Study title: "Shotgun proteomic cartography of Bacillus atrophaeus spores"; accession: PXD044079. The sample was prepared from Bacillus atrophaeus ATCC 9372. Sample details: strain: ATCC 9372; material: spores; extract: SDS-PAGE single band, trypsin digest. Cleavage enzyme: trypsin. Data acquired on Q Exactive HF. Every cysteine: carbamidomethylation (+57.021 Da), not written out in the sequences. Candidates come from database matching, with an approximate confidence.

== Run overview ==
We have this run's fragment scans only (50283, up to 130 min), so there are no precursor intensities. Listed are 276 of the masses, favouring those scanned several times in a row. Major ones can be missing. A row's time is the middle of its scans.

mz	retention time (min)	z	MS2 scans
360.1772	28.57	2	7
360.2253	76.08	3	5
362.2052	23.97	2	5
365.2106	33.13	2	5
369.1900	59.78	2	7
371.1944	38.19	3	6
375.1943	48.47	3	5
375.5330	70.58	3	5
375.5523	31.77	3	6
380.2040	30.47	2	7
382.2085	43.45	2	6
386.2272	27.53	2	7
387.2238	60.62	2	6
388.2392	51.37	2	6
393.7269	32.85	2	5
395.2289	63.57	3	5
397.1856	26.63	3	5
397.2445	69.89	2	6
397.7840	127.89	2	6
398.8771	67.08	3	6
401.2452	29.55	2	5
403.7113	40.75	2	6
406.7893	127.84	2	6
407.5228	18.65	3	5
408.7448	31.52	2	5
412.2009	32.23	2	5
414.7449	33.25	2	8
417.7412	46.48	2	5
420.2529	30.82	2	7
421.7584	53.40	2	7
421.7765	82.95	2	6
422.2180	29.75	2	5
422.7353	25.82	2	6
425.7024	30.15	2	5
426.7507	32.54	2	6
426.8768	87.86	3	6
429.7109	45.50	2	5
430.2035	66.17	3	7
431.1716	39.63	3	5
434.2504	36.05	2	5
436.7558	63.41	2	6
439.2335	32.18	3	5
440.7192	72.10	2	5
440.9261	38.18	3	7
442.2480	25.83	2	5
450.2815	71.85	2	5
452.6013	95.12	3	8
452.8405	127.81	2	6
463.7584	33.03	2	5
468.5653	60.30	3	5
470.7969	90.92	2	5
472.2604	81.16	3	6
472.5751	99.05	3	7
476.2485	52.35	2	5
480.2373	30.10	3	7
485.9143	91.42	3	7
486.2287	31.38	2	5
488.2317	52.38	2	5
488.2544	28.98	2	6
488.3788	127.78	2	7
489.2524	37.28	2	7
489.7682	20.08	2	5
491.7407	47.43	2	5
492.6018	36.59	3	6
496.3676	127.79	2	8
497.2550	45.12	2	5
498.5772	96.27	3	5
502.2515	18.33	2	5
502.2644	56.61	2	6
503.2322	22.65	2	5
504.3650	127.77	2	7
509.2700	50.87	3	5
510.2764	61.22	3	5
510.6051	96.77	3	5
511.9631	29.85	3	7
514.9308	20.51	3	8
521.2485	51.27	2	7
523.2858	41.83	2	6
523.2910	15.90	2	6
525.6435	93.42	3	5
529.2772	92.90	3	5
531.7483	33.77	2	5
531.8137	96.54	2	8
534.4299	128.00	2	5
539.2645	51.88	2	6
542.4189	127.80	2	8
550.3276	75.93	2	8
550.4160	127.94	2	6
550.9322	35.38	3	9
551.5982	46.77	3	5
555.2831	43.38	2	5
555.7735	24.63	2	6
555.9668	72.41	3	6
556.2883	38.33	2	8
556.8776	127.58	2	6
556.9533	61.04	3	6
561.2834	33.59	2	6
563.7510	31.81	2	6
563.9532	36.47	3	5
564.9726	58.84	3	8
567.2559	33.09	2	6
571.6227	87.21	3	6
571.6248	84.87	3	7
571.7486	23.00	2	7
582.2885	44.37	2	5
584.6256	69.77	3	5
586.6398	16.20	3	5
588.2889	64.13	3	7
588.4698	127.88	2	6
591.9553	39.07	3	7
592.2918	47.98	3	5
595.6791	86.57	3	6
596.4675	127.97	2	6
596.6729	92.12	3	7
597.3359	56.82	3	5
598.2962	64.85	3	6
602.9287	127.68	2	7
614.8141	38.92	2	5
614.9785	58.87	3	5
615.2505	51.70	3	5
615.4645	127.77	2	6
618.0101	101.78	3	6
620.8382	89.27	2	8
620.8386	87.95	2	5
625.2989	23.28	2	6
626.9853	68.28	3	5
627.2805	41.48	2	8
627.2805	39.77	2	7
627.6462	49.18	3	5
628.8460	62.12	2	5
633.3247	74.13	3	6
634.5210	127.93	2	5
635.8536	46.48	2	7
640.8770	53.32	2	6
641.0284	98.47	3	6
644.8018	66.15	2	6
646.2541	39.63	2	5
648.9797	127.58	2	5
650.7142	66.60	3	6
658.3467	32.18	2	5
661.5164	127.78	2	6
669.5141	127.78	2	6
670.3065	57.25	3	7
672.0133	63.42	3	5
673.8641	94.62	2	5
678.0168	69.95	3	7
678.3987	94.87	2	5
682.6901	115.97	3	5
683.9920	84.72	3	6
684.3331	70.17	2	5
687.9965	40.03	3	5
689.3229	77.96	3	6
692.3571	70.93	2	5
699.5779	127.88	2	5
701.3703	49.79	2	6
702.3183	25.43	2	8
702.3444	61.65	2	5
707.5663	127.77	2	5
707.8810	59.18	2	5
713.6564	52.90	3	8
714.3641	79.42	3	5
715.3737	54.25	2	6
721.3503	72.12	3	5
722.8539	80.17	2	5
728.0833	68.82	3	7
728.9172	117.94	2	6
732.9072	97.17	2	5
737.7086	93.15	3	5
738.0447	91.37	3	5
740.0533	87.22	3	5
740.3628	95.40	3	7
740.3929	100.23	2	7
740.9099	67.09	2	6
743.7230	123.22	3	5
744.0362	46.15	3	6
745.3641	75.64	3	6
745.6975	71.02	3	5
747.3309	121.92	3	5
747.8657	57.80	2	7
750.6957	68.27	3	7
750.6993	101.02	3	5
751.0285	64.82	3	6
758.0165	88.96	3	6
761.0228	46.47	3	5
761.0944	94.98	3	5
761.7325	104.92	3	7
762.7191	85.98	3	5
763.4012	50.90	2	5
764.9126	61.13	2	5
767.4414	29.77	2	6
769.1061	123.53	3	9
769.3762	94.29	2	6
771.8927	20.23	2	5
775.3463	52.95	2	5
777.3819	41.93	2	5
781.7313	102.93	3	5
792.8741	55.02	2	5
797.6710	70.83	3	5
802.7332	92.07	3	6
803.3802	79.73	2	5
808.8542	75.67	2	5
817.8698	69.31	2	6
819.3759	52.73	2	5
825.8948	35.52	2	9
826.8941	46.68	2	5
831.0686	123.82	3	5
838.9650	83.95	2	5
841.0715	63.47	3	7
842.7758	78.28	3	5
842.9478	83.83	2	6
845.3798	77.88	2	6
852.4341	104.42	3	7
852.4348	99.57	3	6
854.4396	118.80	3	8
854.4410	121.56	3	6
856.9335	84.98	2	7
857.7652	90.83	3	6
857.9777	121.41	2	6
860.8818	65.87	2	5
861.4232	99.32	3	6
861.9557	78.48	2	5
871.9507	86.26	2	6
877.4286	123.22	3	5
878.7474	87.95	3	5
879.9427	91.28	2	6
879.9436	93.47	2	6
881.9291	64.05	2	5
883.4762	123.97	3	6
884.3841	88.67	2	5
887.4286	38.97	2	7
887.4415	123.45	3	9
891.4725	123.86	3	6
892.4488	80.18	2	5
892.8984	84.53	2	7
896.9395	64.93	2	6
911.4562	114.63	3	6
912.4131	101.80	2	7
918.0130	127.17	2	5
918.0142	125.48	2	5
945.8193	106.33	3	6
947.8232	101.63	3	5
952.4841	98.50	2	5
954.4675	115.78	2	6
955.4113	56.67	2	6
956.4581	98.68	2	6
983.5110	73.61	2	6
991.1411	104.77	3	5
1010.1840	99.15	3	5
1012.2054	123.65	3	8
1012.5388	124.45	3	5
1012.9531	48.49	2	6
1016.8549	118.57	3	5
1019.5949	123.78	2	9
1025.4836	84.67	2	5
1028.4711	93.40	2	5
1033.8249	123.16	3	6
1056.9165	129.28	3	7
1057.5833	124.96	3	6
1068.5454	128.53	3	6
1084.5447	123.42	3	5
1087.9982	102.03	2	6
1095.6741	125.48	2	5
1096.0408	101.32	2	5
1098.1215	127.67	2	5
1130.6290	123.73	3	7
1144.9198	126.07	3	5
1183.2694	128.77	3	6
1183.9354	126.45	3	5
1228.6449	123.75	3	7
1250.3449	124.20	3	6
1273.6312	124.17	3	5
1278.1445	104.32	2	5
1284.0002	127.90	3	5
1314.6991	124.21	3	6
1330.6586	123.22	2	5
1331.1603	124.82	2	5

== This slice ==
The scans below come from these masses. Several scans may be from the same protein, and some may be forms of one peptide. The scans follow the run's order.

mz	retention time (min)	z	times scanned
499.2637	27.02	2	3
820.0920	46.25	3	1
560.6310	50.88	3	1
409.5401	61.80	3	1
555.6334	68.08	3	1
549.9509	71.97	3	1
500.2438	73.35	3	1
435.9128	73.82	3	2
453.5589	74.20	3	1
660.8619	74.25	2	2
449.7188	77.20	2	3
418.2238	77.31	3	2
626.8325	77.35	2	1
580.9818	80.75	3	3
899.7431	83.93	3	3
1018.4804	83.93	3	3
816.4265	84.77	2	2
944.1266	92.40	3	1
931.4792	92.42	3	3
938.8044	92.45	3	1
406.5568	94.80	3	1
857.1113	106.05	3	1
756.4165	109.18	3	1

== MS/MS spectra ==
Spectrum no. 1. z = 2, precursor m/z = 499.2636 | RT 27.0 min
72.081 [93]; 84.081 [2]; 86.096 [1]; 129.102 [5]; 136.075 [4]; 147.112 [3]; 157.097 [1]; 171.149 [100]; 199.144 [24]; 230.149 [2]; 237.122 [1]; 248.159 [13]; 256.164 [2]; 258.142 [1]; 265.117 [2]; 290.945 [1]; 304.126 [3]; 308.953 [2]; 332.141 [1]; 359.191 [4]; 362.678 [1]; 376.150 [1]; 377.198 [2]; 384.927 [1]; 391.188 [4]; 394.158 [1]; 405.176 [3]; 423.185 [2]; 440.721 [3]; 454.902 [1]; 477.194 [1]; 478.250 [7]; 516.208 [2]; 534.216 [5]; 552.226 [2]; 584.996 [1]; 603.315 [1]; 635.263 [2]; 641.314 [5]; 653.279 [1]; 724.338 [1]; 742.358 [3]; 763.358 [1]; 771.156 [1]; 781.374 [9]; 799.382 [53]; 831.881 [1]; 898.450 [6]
Interpretation: VVGTYTETK, 0.99
Source protein: Ribonuclease R (rnr, A0ABM5M0Y5)
Explained peaks:
  171.149 a(2)
  72.081 imm V
  799.382 y(7)
  199.144 b(2)
  248.159 y(2)
  781.374 y(7)-18
  478.250 y(4)
  898.450 y(8)
  641.314 y(5)
  129.102 y(1)-18
  391.188 y(7)-18^2
  136.075 imm Y
  359.191 y(3)-18
  742.358 y(6)
  147.112 y(1)
  440.721 y(8)-18^2
  230.149 y(2)-18
  377.198 y(3)
  265.117 int(TY)
  84.081 imm K-17
  423.185 int(GTYT)
  256.164 b(3)
  362.678 y(6)-18^2
  237.122 int(TY-28)
  394.158 int(YTE)
  332.141 int(TET)
  603.315 b(6)-18
  376.150 int(YTE-18)
  258.142 int(VGT)
  157.097 int(VG)

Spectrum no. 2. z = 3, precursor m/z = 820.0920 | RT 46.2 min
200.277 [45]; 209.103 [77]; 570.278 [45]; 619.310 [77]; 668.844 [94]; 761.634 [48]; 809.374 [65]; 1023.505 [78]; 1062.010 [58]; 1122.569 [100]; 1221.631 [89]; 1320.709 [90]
Interpretation: HANHGAVEGHKVVVTLTSYPEGR, 0.90
Source protein: Ribonuclease R (rnr, A0ABM5M0Y5)
Explained peaks:
  1122.569 y(10)
  668.844 b(13)^2
  1320.709 y(12)
  1221.631 y(11)
  1023.505 y(9)
  619.310 b(12)^2
  209.103 b(2)
  809.374 y(7)

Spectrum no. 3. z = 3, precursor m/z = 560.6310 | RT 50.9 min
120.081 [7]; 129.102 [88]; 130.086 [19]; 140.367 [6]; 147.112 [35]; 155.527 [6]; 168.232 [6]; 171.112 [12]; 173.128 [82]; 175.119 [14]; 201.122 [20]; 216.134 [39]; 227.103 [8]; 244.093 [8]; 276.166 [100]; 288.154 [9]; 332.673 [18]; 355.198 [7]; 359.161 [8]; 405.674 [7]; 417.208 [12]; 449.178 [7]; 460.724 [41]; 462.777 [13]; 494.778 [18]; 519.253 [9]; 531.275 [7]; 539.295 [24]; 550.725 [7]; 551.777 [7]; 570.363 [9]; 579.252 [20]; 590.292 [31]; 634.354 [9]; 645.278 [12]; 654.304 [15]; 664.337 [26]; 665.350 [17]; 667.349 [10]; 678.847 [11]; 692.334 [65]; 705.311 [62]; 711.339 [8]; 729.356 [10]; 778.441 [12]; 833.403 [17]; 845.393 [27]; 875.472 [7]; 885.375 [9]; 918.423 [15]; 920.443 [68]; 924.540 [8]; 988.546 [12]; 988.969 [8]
Interpretation: SDRYGLPEKM(+15.99)NLIK, 0.99
Source protein: Ribonuclease R (rnr, A0ABM5M0Y5)
Explained peaks:
  129.102 y(1)-18
  692.334 b(6)
  147.112 y(1)
  664.337 a(6)
  539.295 p-64^3
  579.252 b(5)
  130.086 y(1)-17
  494.778 y(8)^2
  918.423 b(8)
  654.304 b(11)^2
  462.777 y(8)-64^2
  988.546 y(8)
  570.363 y(5)-64
  634.354 y(5)

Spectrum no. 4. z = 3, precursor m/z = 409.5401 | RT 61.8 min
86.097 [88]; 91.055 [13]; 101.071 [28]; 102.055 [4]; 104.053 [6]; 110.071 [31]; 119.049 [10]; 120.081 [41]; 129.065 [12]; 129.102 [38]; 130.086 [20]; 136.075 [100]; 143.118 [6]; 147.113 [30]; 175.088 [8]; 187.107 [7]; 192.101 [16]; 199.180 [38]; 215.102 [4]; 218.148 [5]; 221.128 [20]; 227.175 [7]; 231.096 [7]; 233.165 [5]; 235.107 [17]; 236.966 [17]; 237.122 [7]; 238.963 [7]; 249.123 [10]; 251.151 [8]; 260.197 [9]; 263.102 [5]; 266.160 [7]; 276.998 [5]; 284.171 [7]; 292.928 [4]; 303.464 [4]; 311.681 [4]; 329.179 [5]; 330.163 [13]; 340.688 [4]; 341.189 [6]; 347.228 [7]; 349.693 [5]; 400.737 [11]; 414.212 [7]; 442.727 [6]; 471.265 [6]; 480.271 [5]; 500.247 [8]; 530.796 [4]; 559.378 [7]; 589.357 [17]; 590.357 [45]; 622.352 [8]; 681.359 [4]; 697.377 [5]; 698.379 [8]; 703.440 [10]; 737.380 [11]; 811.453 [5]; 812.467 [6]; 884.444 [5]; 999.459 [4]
Interpretation: GAVDFDFKEAK, 0.99
Source protein: Ribonuclease R (rnr, A0ABM5M0Y5)
Explained peaks:
  120.081 imm F
  129.102 y(1)-18
  147.113 y(1)
  101.071 a(2)
  130.086 y(1)-17
  330.163 y(3)-17
  129.065 b(2)
  737.380 y(6)
  500.247 y(8)^2
  622.352 y(5)
  442.727 y(7)^2
  218.148 y(2)
  884.444 y(7)
  329.179 y(3)-18
  311.681 y(5)^2
  999.459 y(8)
  102.055 imm E

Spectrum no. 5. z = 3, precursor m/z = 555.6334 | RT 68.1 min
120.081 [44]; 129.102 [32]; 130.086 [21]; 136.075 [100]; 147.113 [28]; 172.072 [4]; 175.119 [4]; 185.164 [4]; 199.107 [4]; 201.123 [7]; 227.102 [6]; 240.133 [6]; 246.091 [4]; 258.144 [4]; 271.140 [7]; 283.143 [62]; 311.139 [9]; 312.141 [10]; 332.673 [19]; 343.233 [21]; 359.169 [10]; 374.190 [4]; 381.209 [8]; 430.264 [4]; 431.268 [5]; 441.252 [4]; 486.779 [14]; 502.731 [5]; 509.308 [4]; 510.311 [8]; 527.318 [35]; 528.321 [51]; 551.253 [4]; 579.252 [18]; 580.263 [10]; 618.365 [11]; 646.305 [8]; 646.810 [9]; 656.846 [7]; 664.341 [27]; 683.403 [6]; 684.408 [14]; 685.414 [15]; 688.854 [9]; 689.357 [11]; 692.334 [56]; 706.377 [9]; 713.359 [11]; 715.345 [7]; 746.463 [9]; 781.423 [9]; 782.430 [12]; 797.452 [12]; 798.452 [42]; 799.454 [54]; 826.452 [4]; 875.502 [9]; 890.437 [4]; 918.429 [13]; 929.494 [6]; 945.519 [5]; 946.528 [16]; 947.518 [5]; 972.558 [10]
Interpretation: SDRYGLPEKMNLIK isolated at M+1, 0.99
Source protein: Ribonuclease R (rnr, A0ABM5M0Y5)
Explained peaks:
  136.075 imm Y
  692.334 b(6)
  129.102 y(1)-18
  147.113 y(1)
  664.341 a(6)
  130.086 y(1)-17
  579.252 b(5)
  486.779 y(8)^2
  918.429 b(8)
  713.359 int(PEKMNL)
  618.365 y(5)
  359.169 b(3)
  972.558 y(8)
  646.810 b(11)^2 M+1
  746.463 y(6)
  875.502 y(7)
  646.305 b(11)^2
  890.437 a(8)
  551.253 a(5)

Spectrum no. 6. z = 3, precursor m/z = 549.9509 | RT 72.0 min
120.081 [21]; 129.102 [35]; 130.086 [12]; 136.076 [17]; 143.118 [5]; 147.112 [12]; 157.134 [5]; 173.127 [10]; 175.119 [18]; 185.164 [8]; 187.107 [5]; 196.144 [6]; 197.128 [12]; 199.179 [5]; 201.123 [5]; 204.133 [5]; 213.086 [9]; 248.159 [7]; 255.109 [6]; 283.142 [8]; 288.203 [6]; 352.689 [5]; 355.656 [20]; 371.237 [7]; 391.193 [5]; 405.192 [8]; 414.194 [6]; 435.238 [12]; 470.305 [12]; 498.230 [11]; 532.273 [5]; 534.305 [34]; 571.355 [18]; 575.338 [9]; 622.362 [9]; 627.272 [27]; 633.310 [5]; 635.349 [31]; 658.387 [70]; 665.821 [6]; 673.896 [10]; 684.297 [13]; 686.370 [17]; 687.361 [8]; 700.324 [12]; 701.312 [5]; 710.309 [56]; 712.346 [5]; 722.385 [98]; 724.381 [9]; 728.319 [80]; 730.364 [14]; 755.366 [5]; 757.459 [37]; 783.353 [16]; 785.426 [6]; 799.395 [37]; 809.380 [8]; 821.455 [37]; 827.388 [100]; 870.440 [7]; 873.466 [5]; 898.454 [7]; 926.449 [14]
Interpretation: DRPEETVVSTVM(+15.99)LR, 0.99
Source protein: Ribonuclease R (rnr, A0ABM5M0Y5)
Explained peaks:
  827.388 b(7)
  722.385 y(6)
  728.319 b(6)
  658.387 y(6)-64
  710.309 b(6)-18
  799.395 a(7)
  757.459 y(7)-64
  821.455 y(7)
  534.305 y(4)
  635.349 y(5)
  627.272 b(5)
  355.656 b(6)-18^2
  175.119 y(1)
  571.355 y(5)-64
  926.449 b(8)
  435.238 y(3)
  700.324 a(6)
  470.305 y(4)-64
  498.230 b(4)
  173.127 int(TV-28)
  809.380 b(7)-18
  405.192 b(7)-18^2
  371.237 y(3)-64
  255.109 b(2)-17
  288.203 y(2)
  414.194 b(7)^2
  187.107 int(VS)
  201.123 int(TV)
  352.689 y(6)-18^2

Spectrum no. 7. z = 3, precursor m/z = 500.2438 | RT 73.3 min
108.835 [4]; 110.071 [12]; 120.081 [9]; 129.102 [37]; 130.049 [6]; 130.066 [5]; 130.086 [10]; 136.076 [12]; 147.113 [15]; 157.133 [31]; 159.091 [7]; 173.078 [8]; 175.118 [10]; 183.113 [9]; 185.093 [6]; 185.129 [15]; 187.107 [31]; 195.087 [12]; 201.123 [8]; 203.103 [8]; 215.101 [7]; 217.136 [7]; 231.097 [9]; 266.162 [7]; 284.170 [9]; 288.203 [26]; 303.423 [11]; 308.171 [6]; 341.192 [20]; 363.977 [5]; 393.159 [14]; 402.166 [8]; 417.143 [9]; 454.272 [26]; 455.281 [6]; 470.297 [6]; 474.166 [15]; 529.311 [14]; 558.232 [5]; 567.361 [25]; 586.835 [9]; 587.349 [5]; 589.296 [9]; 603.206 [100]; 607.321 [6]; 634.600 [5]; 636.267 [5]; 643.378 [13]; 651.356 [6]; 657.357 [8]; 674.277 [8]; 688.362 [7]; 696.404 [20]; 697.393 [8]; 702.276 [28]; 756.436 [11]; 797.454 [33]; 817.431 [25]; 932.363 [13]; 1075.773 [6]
Interpretation: M(+15.99)SAE(-18.01)GEVTEILGHK, 0.40; M(+15.99)S(-18.01)AEGEVTEILGHK, 0.30; M(+15.99)SAEGE(-18.01)VTEILGHK, 0.20
Source protein: Ribonuclease R (rnr, A0ABM5M0Y5)
Explained peaks, taking the likeliest candidate:
  603.206 b(6)
  129.102 y(1)-18
  797.454 y(7)
  702.276 b(7)
  454.272 y(4)
  567.361 y(5)
  696.404 y(6)
  341.192 y(3)
  147.113 y(1)
  474.166 b(5)
  932.363 b(9)
  110.071 imm H
  195.087 int(GH)
  130.086 y(1)-17
  183.113 int(VT-18)
  284.170 y(2)
  231.097 int(TE)
  417.143 b(4)
  203.103 int(TE-28)
  201.123 int(VT)
  674.277 a(7)
  266.162 y(2)-18
  308.171 int(LGH)

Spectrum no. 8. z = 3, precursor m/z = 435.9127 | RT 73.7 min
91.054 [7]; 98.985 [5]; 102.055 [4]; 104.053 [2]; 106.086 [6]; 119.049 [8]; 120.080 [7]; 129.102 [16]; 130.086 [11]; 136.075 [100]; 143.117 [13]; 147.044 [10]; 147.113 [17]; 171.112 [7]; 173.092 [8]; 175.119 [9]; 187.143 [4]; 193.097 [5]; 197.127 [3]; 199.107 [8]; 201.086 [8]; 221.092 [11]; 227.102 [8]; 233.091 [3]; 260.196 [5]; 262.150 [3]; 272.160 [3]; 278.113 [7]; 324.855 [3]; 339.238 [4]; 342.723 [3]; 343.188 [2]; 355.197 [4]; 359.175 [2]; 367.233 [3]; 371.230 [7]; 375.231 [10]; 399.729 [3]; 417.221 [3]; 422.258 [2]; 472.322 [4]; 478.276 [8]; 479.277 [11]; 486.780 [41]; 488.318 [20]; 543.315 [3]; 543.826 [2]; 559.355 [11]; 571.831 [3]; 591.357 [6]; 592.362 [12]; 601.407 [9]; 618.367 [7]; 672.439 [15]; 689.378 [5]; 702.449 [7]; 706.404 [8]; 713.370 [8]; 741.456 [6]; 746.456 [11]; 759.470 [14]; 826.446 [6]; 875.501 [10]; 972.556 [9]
Interpretation: YGLPEKMNLIK, 0.99
Source protein: Ribonuclease R (rnr, A0ABM5M0Y5)
Explained peaks:
  136.075 imm Y
  486.780 y(8)^2
  147.113 y(1)
  129.102 y(1)-18
  143.117 int(GL-28)
  130.086 y(1)-17
  746.456 y(6)
  221.092 b(2)
  875.501 y(7)
  972.556 y(8)
  199.107 int(PE-28)
  227.102 int(PE)
  478.276 y(8)-17^2
  171.112 int(GL)
  618.367 y(5)
  260.196 y(2)
  193.097 a(2)
  355.197 int(PEK)
  102.055 imm E
  187.143 y(3)^2
  571.831 y(10)^2
  543.315 y(9)^2
  324.855 y(8)^3
  104.053 imm M
  359.175 int(MNL)

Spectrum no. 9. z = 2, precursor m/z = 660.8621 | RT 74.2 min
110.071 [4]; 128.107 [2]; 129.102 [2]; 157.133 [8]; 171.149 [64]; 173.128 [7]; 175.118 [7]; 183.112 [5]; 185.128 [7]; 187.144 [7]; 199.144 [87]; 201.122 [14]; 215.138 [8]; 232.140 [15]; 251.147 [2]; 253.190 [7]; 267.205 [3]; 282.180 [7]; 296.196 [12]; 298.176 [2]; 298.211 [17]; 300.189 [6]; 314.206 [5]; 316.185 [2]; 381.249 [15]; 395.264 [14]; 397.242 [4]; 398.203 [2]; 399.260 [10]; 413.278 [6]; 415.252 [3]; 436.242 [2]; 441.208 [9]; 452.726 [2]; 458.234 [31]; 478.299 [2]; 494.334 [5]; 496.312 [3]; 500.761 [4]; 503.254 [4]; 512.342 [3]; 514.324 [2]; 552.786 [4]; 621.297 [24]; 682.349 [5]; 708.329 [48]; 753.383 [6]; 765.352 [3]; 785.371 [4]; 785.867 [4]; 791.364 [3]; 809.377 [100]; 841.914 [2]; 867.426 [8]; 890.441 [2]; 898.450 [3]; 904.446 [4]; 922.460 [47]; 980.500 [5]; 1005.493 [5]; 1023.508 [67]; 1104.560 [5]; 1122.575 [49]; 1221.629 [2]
Against scan 2, this peptide measures about 1137.54 Da lighter. The peaks in common include that scan's y(7), y(9) and y(10).
Interpretation: VVVTLTSYPEGR, 0.99
Source protein: Ribonuclease R (rnr, A0ABM5M0Y5)
Explained peaks:
  809.377 y(7)
  199.144 b(2)
  1023.508 y(9)
  171.149 a(2)
  1122.575 y(10)
  708.329 y(6)
  922.460 y(8)
  458.234 y(4)
  621.297 y(5)
  298.211 b(3)
  381.249 b(4)-18
  232.140 y(2)
  201.122 int(VT)
  296.196 int(VTL-18)
  399.260 b(4)
  441.208 y(4)-17
  215.138 int(TL)
  173.128 int(VT-28)
  175.118 y(1)
  187.144 int(TL-28)
  282.180 int(VVT-18)
  413.278 int(VVTL)
  300.189 int(VVT)
  1005.493 y(9)-18
  314.206 int(VTL)
  183.112 int(VT-18)
  494.334 b(5)-18
  1104.560 y(10)-18
  904.446 y(8)-18
  552.786 y(10)-18^2
  503.254 y(9)-18^2
  791.364 y(7)-18
  415.252 int(VTLT)
  512.342 b(5)
  452.726 y(8)-18^2
  316.185 int(TLT)
  298.176 int(TLT-18)

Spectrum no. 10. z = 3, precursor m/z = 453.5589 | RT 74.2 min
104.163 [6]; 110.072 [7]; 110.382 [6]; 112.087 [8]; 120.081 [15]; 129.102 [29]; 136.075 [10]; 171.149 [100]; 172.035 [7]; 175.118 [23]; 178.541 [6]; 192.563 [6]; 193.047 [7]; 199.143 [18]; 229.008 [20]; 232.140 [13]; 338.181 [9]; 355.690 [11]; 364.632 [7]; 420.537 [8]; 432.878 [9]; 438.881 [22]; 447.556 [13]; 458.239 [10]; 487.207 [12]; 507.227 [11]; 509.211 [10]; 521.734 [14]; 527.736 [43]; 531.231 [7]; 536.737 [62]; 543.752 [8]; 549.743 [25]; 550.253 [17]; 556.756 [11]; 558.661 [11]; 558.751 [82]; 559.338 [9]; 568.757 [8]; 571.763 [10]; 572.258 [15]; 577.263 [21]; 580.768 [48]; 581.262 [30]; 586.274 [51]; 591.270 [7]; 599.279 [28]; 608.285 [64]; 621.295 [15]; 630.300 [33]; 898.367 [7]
Interpretation: VVVTLTSYPEGR with a calcium ion in place of two protons (+37.947 Da) (unlocalised), 0.35
Source protein: Ribonuclease R (rnr, A0ABM5M0Y5), if the peptide is right
Explained peaks:
  171.149 a(2)
  580.768 y(10)^2
  630.300 y(11)^2
  175.118 y(1)
  199.143 b(2)
  572.258 y(10)-17^2
  621.295 y(11)-18^2
  232.140 y(2)
  447.556 p-18^3
  571.763 y(10)-18^2
  136.075 imm Y
  112.087 imm R-17
  420.537 y(11)^3
  531.231 y(9)^2

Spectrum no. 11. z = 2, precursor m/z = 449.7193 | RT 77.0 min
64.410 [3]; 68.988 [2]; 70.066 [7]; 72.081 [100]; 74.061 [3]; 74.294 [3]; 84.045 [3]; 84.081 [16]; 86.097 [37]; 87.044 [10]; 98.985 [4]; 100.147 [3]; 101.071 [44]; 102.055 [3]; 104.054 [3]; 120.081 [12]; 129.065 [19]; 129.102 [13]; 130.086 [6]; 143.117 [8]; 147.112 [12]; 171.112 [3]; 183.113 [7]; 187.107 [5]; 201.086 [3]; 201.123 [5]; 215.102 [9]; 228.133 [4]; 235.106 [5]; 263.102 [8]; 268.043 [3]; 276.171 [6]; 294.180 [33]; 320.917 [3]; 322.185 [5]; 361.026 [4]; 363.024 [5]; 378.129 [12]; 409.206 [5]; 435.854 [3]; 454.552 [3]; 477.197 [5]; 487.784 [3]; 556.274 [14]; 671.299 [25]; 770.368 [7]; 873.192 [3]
Relative to scan 4, the neutral mass is about 328.17 Da lighter. Recurring here: scan 4's b(2) and y(1). Shifted by that mass: scan 4's y(5) to 294.180 (y(2) here), y(6) to 409.206 (y(3) here), y(7) to 556.274 (y(4) here), y(8) to 671.299 (y(5) here).
Interpretation: GAVDFDFK, 0.99
Source protein: Ribonuclease R (rnr, A0ABM5M0Y5)
Explained peaks:
  72.081 imm V
  101.071 a(2)
  294.180 y(2)
  671.299 y(5)
  129.065 b(2)
  84.081 imm K-17
  556.274 y(4)
  129.102 y(1)-18
  120.081 imm F
  378.129 int(DFD)
  147.112 y(1)
  215.102 int(VD)
  263.102 int(DF)
  143.117 int(AV-28)
  770.368 y(6)
  276.171 y(2)-18
  130.086 y(1)-17
  409.206 y(3)
  477.197 int(VDFD)
  235.106 int(DF-28)
  187.107 int(VD-28)
  228.133 b(3)
  171.112 int(AV)

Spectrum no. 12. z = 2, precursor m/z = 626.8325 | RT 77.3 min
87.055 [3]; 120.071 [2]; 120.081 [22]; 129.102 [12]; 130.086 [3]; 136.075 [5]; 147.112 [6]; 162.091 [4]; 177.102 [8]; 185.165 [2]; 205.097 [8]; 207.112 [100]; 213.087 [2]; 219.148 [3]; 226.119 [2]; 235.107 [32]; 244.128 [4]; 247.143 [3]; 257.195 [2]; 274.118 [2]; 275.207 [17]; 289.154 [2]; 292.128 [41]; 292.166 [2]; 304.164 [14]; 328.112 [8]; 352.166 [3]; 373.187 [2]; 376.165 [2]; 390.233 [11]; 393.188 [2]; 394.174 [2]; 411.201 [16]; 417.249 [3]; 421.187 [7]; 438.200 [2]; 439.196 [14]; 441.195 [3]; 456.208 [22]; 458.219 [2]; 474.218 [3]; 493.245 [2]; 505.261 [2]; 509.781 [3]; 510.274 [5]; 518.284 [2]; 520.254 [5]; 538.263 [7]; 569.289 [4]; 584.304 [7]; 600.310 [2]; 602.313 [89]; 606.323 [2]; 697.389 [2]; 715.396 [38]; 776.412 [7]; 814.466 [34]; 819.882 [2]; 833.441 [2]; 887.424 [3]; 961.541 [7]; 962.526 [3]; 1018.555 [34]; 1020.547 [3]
Interpretation: SFGFVIPDDKK, 0.99
Source protein: Ribonuclease R (rnr, A0ABM5M0Y5)
Explained peaks:
  207.112 a(2)
  602.313 y(5)
  292.128 b(3)
  715.396 y(6)
  1018.555 y(9)
  814.466 y(7)
  235.107 b(2)
  120.081 imm F
  456.208 int(PDDK)
  275.207 y(2)
  411.201 a(4)
  304.164 int(GFV)
  439.196 b(4)
  129.102 y(1)-18
  390.233 y(3)
  328.112 int(PDD)
  205.097 int(FG)
  177.102 int(FG-28)
  584.304 y(5)-18
  538.263 b(5)
  961.541 y(8)
  421.187 b(4)-18
  147.112 y(1)
  520.254 b(5)-18
  244.128 int(DK)
  247.143 int(FV)
  509.781 y(9)^2
  417.249 int(GFVI)
  352.166 int(FGF)
  441.195 int(IPDD)
  130.086 y(1)-17
  219.148 int(FV-28)
  257.195 y(2)-18
  697.389 y(6)-18
  213.087 int(PD)
  274.118 b(3)-18
  505.261 y(4)

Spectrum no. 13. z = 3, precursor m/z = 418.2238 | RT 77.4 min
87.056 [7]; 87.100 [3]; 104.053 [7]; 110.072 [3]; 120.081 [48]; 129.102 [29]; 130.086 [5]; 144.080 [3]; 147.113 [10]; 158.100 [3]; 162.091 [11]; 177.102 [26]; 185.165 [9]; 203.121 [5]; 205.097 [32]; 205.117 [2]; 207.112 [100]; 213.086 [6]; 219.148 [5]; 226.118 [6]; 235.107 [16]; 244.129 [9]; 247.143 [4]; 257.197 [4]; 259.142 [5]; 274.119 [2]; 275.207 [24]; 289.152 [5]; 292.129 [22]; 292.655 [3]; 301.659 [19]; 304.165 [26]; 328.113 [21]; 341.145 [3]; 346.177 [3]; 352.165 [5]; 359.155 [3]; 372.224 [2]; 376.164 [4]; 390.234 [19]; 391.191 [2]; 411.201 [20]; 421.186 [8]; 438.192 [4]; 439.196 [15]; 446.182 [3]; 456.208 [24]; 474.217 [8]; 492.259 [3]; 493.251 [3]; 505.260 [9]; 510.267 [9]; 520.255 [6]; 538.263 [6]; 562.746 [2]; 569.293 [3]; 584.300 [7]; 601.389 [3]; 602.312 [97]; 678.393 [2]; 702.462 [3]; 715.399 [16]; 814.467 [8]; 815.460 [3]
Same neutral mass as scan 12, at another charge and at about the same time. Shared peaks include that scan's b(5), y(1), y(2), y(3), y(4), y(5), y(6) and y(7).
Interpretation: SFGFVIPDDKK, 0.99
Source protein: Ribonuclease R (rnr, A0ABM5M0Y5)
Explained peaks:
  207.112 a(2)
  602.312 y(5)
  120.081 imm F
  205.097 int(FG)
  129.102 y(1)-18
  177.102 int(FG-28)
  304.165 int(GFV)
  275.207 y(2)
  456.208 int(PDDK)
  292.129 b(3)
  328.113 int(PDD)
  411.201 a(4)
  301.659 y(5)^2
  390.234 y(3)
  715.399 y(6)
  235.107 b(2)
  439.196 b(4)
  147.113 y(1)
  505.260 y(4)
  244.129 y(4)-18^2
  510.267 a(5)
  421.186 b(4)-18
  814.467 y(7)
  584.300 y(5)-18
  520.255 b(5)-18
  213.086 int(PD)
  538.263 b(5)
  219.148 int(FV-28)
  352.165 int(FGF)
  130.086 y(1)-17
  257.197 y(2)-18
  247.143 int(FV)
  359.155 int(DDK)
  292.655 y(5)-18^2
  274.119 b(3)-18
  372.224 y(3)-18

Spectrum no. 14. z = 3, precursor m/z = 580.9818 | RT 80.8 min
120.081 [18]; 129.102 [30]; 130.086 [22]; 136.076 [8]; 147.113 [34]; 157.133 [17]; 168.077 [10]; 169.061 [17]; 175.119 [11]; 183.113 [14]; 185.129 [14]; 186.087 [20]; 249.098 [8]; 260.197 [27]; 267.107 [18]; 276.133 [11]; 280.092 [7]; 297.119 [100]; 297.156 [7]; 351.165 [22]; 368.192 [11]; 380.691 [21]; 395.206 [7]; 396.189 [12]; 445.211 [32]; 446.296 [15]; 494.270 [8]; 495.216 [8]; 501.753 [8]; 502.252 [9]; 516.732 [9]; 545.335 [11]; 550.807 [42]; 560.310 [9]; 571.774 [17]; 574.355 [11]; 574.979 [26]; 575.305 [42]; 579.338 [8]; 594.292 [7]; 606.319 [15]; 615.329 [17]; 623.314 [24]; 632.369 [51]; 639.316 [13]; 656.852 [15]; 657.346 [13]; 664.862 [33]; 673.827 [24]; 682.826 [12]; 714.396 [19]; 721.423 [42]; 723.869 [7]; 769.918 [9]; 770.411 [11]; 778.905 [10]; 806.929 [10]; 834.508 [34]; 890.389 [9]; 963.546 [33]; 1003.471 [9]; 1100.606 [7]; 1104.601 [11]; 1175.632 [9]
Interpretation: QGQVVEHEIFQSVIK, 0.99
Source protein: Ribonuclease R (rnr, A0ABM5M0Y5)
Explained peaks:
  297.119 b(3)-17
  575.305 p-17^3
  550.807 y(9)^2
  721.423 y(6)
  147.113 y(1)
  834.508 y(7)
  963.546 y(8)
  664.862 y(11)^2
  445.211 b(8)-18^2
  129.102 y(1)-18
  260.197 y(2)
  574.979 p-18^3
  623.314 b(6)-18
  130.086 y(1)-17
  380.691 b(7)-18^2
  186.087 b(2)
  714.396 y(12)^2
  267.107 int(EH)
  120.081 imm F
  615.329 y(10)^2
  169.061 b(2)-17
  606.319 y(10)-18^2
  446.296 y(4)
  639.316 b(11)-18^2
  396.189 b(4)-17
  682.826 b(12)-18^2
  574.355 y(5)
  276.133 int(FQ)
  806.929 y(14)^2
  168.077 b(2)-18
  769.918 y(13)-17^2
  502.252 b(9)-18^2 M+1
  249.098 int(EH-18)
  495.216 int(VEHE)
  501.753 b(9)-18^2
  494.270 b(5)-18
  1100.606 y(9)
  395.206 b(4)-18

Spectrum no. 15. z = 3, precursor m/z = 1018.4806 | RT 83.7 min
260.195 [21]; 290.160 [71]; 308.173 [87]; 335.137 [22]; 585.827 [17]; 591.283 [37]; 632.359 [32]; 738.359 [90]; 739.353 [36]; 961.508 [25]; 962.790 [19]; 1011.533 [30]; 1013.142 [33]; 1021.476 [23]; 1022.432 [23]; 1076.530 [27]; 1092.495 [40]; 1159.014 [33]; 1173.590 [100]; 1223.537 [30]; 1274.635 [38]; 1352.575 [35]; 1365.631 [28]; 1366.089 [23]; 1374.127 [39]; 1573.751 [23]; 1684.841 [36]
Interpretation: HGLPGEFPGEAMEQANNTPDTIDEKDLK, 0.99
Source protein: Ribonuclease R (rnr, A0ABM5M0Y5)
Explained peaks:
  1173.590 y(10)
  738.359 b(7)
  308.173 b(3)
  290.160 b(3)-18
  1092.495 b(11)
  1274.635 y(11)
  591.283 b(6)
  1352.575 b(13)
  632.359 y(5)
  1223.537 b(12)
  1076.530 y(9)
  961.508 y(8)
  1573.751 y(14)
  1021.476 b(10)
  260.195 y(2)

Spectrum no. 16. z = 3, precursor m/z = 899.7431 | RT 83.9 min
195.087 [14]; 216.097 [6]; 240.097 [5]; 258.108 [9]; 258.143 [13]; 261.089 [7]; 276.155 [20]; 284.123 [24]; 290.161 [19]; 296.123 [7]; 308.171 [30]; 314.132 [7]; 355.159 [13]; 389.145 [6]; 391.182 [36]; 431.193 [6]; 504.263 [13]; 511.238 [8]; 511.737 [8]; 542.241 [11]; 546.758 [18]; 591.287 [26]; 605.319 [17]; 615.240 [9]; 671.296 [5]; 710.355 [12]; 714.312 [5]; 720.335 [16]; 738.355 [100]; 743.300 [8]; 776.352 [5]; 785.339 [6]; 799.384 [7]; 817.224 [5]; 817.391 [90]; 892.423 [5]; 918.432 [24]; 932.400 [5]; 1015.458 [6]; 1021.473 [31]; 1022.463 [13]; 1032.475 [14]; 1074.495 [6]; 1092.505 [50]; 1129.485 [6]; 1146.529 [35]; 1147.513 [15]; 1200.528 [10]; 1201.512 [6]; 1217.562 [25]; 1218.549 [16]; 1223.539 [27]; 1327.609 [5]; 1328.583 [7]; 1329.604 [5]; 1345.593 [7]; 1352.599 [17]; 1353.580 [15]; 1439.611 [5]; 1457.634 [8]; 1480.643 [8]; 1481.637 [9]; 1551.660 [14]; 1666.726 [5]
Relative to scan 15, this peptide measures about 356.21 Da lighter. Shared peaks include that scan's b(3), b(6), b(7), b(10), b(11), b(12) and b(13). Shifted by that mass: scan 15's y(5) to 276.155 (y(2) here), y(10) to 817.391 (y(7) here), y(11) to 918.432 (y(8) here), y(14) to 1217.562 (y(11) here).
Interpretation: HGLPGEFPGEAMEQANNTPDTIDEK, 0.99
Source protein: Ribonuclease R (rnr, A0ABM5M0Y5)
Explained peaks:
  738.355 b(7)
  817.391 y(7)
  1092.505 b(11)
  391.182 y(3)
  1146.529 y(10)
  1021.473 b(10)
  308.171 b(3)
  1223.539 b(12)
  591.287 b(6)
  1217.562 y(11)
  918.432 y(8)
  284.123 int(PGE)
  276.155 y(2)
  290.161 b(3)-18
  546.758 b(11)^2
  1352.599 b(13)
  605.319 y(5)
  720.335 y(6)
  195.087 b(2)
  1032.475 y(9)
  1551.660 b(15)
  504.263 y(4)
  355.159 int(PGEA)
  258.143 y(2)-18
  710.355 a(7)
  542.241 int(PDTID)
  1200.528 y(11)-17
  1481.637 b(14) M+1
  258.108 int(EQ)
  615.240 int(PGEAME)
  511.737 b(10)^2 M+1
  511.238 b(10)^2
  1480.643 b(14)
  1457.634 y(13)-17
  314.132 int(TPD)
  1328.583 y(12)-17
  296.123 int(TPD-18)
  799.384 y(7)-18
  261.089 int(ME)
  216.097 int(NT)
  431.193 int(PGEF)
  1015.458 y(9)-17
  389.145 int(MEQ)
  1129.485 y(10)-17
  1074.495 b(11)-18
  892.423 b(9)
  240.097 int(EQ-18)
  932.400 b(18)-17^2
  776.352 b(15)^2
  1327.609 y(12)-18

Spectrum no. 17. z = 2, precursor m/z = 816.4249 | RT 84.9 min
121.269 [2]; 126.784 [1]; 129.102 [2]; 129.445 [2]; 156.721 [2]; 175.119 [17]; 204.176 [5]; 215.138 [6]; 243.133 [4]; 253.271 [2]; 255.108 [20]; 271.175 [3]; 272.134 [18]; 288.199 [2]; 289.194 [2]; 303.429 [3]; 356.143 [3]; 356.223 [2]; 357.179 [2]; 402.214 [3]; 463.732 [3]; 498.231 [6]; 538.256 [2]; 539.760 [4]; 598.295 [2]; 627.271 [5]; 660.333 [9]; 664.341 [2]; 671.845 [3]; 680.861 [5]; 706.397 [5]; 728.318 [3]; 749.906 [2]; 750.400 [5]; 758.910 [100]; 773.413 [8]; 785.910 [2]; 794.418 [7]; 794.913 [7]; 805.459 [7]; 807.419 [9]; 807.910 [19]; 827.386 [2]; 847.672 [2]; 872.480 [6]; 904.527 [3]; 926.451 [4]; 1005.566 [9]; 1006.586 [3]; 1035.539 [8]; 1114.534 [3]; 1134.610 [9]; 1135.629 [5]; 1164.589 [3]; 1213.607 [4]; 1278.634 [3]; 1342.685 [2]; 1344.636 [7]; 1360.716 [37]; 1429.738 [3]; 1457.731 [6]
Against scan 6, this peptide measures about 16.00 Da lighter. Recurring here: scan 6's b(4), b(5), b(6), b(7), b(8), y(1) and y(2). Shifted by that mass: that scan's y(6) to 706.397, y(7) to 805.459.
Interpretation: DRPEETVVSTVMLR, 0.99
Source protein: Ribonuclease R (rnr, A0ABM5M0Y5)
Explained peaks:
  758.910 y(13)^2
  1360.716 y(12)
  255.108 b(2)-17
  807.910 p-17^2
  272.134 b(2)
  175.119 y(1)
  807.419 p-18^2
  1134.610 y(10)
  1005.566 y(9)
  805.459 y(7)
  1344.636 b(12)
  498.231 b(4)
  1457.731 b(13)
  706.397 y(6)
  750.400 y(13)-17^2
  680.861 y(12)^2
  627.271 b(5)
  1213.607 b(11)
  926.451 b(8)
  271.175 y(2)-17
  904.527 y(8)
  671.845 y(12)-18^2
  402.214 y(3)-17
  463.732 b(8)^2
  1114.534 b(10)
  1429.738 a(13)
  356.143 int(PEE)
  728.318 b(6)
  827.386 b(7)
  598.295 b(11)-18^2
  749.906 y(13)-18^2
  1342.685 y(12)-18
  288.199 y(2)

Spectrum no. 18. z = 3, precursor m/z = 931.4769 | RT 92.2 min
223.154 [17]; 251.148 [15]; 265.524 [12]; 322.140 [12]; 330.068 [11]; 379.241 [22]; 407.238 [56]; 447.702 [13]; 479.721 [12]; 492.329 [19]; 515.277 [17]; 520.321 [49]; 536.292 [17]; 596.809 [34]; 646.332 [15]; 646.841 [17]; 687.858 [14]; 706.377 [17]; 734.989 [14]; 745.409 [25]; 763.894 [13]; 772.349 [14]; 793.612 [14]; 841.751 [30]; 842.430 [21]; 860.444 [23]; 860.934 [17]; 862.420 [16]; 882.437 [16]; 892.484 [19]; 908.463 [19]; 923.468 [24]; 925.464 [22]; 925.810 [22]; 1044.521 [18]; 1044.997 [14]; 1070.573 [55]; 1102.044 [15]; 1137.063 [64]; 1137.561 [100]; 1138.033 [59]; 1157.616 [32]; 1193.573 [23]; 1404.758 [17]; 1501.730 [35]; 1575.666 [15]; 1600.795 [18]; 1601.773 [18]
Interpretation: LGVHIADVSHYVTENSPIDKEALER, 0.90
Source protein: Ribonuclease R (rnr, A0ABM5M0Y5)
Explained peaks:
  1137.561 y(20)^2 M+1
  1137.063 y(20)^2
  407.238 b(4)
  1070.573 y(9)
  520.321 b(5)
  1501.730 y(13)
  596.809 b(11)^2
  1157.616 y(10)
  841.751 y(22)^3
  745.409 y(6)
  1193.573 y(21)^2
  860.444 y(7)
  925.810 p-17^3
  379.241 a(4)
  925.464 p-18^3
  842.430 y(7)-18
  492.329 a(5)
  892.484 b(9)
  1600.795 y(14)
  706.377 b(7)
  515.277 b(10)^2
  223.154 int(HI-28)
  882.437 y(15)^2
  646.332 b(12)^2
  251.148 int(HI)
  687.858 b(13)-18^2

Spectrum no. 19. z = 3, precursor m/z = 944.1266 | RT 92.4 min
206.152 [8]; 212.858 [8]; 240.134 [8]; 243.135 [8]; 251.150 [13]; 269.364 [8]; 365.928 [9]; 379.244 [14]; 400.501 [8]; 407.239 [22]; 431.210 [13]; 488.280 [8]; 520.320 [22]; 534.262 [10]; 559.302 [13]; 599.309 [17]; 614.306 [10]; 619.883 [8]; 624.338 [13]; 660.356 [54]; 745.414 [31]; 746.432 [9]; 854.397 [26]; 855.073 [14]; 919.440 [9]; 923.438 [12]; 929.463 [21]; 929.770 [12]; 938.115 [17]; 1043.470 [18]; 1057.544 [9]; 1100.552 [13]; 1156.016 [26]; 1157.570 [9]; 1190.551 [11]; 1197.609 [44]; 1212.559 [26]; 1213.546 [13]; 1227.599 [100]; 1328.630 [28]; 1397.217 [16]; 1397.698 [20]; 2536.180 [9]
Interpretation: LGVHIADVSHYVTENSPIDKEALER with a calcium ion in place of two protons (+37.947 Da) (unlocalised), 0.40
Source protein: Ribonuclease R (rnr, A0ABM5M0Y5), if the peptide is right
Explained peaks:
  745.414 y(6)
  1328.630 b(24)^2
  1212.559 y(21)^2
  1156.016 y(20)^2
  854.397 y(22)^3
  520.320 b(5)
  407.239 b(4)
  1043.470 b(19)^2
  599.309 y(5)-18
  938.115 p-18^3
  379.244 a(4)
  488.280 y(4)

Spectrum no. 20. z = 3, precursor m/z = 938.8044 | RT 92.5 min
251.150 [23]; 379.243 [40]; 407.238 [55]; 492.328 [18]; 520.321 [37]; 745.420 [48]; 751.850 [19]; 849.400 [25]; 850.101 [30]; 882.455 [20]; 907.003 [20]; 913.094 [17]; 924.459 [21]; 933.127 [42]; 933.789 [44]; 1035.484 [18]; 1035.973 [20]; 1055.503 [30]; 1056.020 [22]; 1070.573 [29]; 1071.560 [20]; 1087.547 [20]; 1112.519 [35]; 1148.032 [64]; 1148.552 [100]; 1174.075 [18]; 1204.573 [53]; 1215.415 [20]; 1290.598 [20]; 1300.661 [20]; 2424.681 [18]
Interpretation: LGVHIADVSHYVTENSPIDKEALER and a sodium ion in place of a proton (+21.982 Da), position not fixed by the fragments, 0.40
Source protein: Ribonuclease R (rnr, A0ABM5M0Y5), if the peptide is right
Explained peaks:
  1148.032 y(20)^2
  407.238 b(4)
  1204.573 y(21)^2
  745.420 y(6)
  933.127 p-17^3
  379.243 a(4)
  520.321 b(5)
  1112.519 y(19)^2
  1070.573 y(9)
  251.150 int(HI)
  882.455 y(15)^2
  1035.484 b(19)^2
  492.328 a(5)

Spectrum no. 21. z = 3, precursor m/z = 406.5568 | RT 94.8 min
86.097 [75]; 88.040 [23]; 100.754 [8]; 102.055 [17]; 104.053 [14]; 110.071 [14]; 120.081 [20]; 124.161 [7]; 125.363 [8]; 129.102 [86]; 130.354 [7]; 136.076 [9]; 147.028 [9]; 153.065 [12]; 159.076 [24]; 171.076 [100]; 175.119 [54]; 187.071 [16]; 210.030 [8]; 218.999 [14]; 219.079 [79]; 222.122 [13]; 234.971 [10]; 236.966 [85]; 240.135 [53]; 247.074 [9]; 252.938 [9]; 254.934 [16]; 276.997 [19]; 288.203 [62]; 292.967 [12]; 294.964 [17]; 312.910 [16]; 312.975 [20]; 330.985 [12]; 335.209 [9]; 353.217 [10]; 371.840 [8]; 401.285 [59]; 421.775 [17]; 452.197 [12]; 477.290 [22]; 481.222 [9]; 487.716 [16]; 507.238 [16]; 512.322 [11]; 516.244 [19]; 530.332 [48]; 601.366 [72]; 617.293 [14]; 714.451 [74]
Interpretation: DMEKLAEILR, 0.99
Source protein: Ribonuclease R (rnr, A0ABM5M0Y5)
Explained peaks:
  219.079 a(2)
  86.097 imm L/I
  714.451 y(6)
  601.366 y(5)
  288.203 y(2)
  401.285 y(3)
  175.119 y(1)
  530.332 y(4)
  88.040 a(1)
  477.290 y(8)-18^2
  421.775 y(7)^2
  102.055 imm E
  617.293 b(5)
  104.053 imm M
  512.322 y(4)-18
  247.074 b(2)

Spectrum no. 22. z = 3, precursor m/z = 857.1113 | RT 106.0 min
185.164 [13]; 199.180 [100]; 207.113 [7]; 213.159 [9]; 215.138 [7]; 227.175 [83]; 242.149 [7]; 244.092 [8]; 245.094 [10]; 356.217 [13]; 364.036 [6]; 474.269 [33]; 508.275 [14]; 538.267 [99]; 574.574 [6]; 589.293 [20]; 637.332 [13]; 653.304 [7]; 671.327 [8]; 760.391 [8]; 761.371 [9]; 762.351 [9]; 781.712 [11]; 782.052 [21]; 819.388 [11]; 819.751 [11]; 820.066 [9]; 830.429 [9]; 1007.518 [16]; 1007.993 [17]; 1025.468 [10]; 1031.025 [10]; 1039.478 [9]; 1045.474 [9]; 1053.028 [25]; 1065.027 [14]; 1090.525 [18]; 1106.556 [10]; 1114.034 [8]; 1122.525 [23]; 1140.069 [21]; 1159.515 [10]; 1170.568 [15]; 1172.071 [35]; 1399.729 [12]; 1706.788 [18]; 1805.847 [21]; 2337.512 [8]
Interpretation: ILVDDDEELKTKYEQLVPM(+15.99)FK, 0.90
Source protein: Ribonuclease R (rnr, A0ABM5M0Y5)
Explained peaks:
  199.180 a(2)
  538.267 y(4)
  227.175 b(2)
  1172.071 y(19)^2
  474.269 y(4)-64
  1122.525 y(18)^2
  1140.069 y(19)-64^2
  782.052 y(19)^3 M+1
  1007.518 y(8)
  1170.568 b(10)
  1065.027 y(17)^2
  637.332 y(5)
  185.164 int(LV-28)
  1399.729 b(12)
  781.712 y(19)^3
  245.094 int(PM(+15.99))
  213.159 int(LV)
  1114.034 y(18)-17^2
  671.327 b(6)
  653.304 b(6)-18
  242.149 int(QL)

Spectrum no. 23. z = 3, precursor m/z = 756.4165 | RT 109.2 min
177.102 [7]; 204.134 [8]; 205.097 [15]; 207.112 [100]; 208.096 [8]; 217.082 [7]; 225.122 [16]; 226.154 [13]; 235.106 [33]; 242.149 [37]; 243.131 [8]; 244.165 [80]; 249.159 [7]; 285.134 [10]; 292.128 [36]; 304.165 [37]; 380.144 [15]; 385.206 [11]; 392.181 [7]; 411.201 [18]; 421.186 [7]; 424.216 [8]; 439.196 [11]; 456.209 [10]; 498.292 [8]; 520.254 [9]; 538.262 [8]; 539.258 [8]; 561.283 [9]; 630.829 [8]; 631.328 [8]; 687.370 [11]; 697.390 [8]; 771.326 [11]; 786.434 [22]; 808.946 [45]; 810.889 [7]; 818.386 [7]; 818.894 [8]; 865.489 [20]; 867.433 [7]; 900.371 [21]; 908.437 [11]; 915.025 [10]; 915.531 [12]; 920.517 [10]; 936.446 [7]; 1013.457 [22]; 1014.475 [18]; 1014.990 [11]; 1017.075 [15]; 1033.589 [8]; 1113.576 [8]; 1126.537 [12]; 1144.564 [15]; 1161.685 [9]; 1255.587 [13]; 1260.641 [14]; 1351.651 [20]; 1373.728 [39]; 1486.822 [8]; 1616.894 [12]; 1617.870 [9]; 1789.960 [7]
Against scan 12, the neutral mass is about 1014.58 Da heavier. Shared peaks include that scan's b(2), b(3), b(4) and b(5). Moved by the same mass, divided by the ion's charge: scan 12's y(1) to 1161.685 (y(10) here), y(5) to 1616.894 (y(14) here), y(9)^2 to 1017.075 (y(18)^2 here).
Interpretation: SFGFVIPDDKKITSDIFIPK, 0.90
Source protein: Ribonuclease R (rnr, A0ABM5M0Y5)
Explained peaks:
  207.112 a(2)
  244.165 y(2)
  808.946 y(14)^2
  304.165 int(GFV)
  292.128 b(3)
  235.106 b(2)
  865.489 y(15)^2
  411.201 a(4)
  1017.075 y(18)^2
  205.097 int(FG)
  226.154 y(2)-18
  915.531 y(16)^2 M+1
  1616.894 y(14)
  439.196 b(4)
  915.025 y(16)^2
  456.209 int(PDDK)
  1161.685 y(10)
  520.254 b(5)-18
  1033.589 y(9)
  538.262 b(5)
  697.390 int(PDDKKI)
  177.102 int(FG-28)
  421.186 b(4)-18

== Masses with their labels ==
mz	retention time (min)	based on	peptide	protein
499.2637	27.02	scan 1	VVGTYTETK	rnr
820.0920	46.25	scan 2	HANHGAVEGHKVVVTLTSYPEGR	rnr
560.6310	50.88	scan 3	SDRYGLPEKM(+15.99)NLIK	rnr
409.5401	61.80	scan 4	GAVDFDFKEAK	rnr
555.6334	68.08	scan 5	SDRYGLPEKMNLIK isolated at M+1	rnr
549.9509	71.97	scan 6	DRPEETVVSTVM(+15.99)LR	rnr
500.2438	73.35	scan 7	M(+15.99)SAE(-18.01)GEVTEILGHK (site uncertain)	rnr
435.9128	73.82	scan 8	YGLPEKMNLIK	rnr
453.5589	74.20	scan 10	VVVTLTSYPEGR + a calcium ion in place of two protons (+37.947 Da) (site open) (only a guess)	rnr, if the peptide is right
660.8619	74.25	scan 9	VVVTLTSYPEGR	rnr
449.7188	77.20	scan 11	GAVDFDFK	rnr
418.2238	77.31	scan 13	SFGFVIPDDKK	rnr
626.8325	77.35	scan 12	SFGFVIPDDKK	rnr
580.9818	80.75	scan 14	QGQVVEHEIFQSVIK	rnr
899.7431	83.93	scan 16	HGLPGEFPGEAMEQANNTPDTIDEK	rnr
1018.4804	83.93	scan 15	HGLPGEFPGEAMEQANNTPDTIDEKDLK	rnr
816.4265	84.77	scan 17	DRPEETVVSTVMLR	rnr
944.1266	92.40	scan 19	LGVHIADVSHYVTENSPIDKEALER with a calcium ion in place of two protons (+37.947 Da); the site is not settled (only a guess)	rnr, if the peptide is right
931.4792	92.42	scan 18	LGVHIADVSHYVTENSPIDKEALER	rnr
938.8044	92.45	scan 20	LGVHIADVSHYVTENSPIDKEALER with a sodium ion in place of a proton (+21.982 Da) (unlocalised) (only a guess)	rnr, if the peptide is right
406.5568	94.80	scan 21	DMEKLAEILR	rnr
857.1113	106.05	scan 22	ILVDDDEELKTKYEQLVPM(+15.99)FK	rnr
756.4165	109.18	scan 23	SFGFVIPDDKKITSDIFIPK	rnr

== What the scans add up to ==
- Scans 1, 2, 3, 4, 5, 6, 7, 8, 9, 11, 12, 13, 14, 15, 16, 17, 18, 21, 22 and 23: 17 peptides of Ribonuclease R (rnr, A0ABM5M0Y5). These scans cover residues 60-73, 140-205, 219-246, 283-307, 350-364, 377-407, 414-424 and 518-531 of its 779 residues. Scans 10, 19 and 20 may belong here too.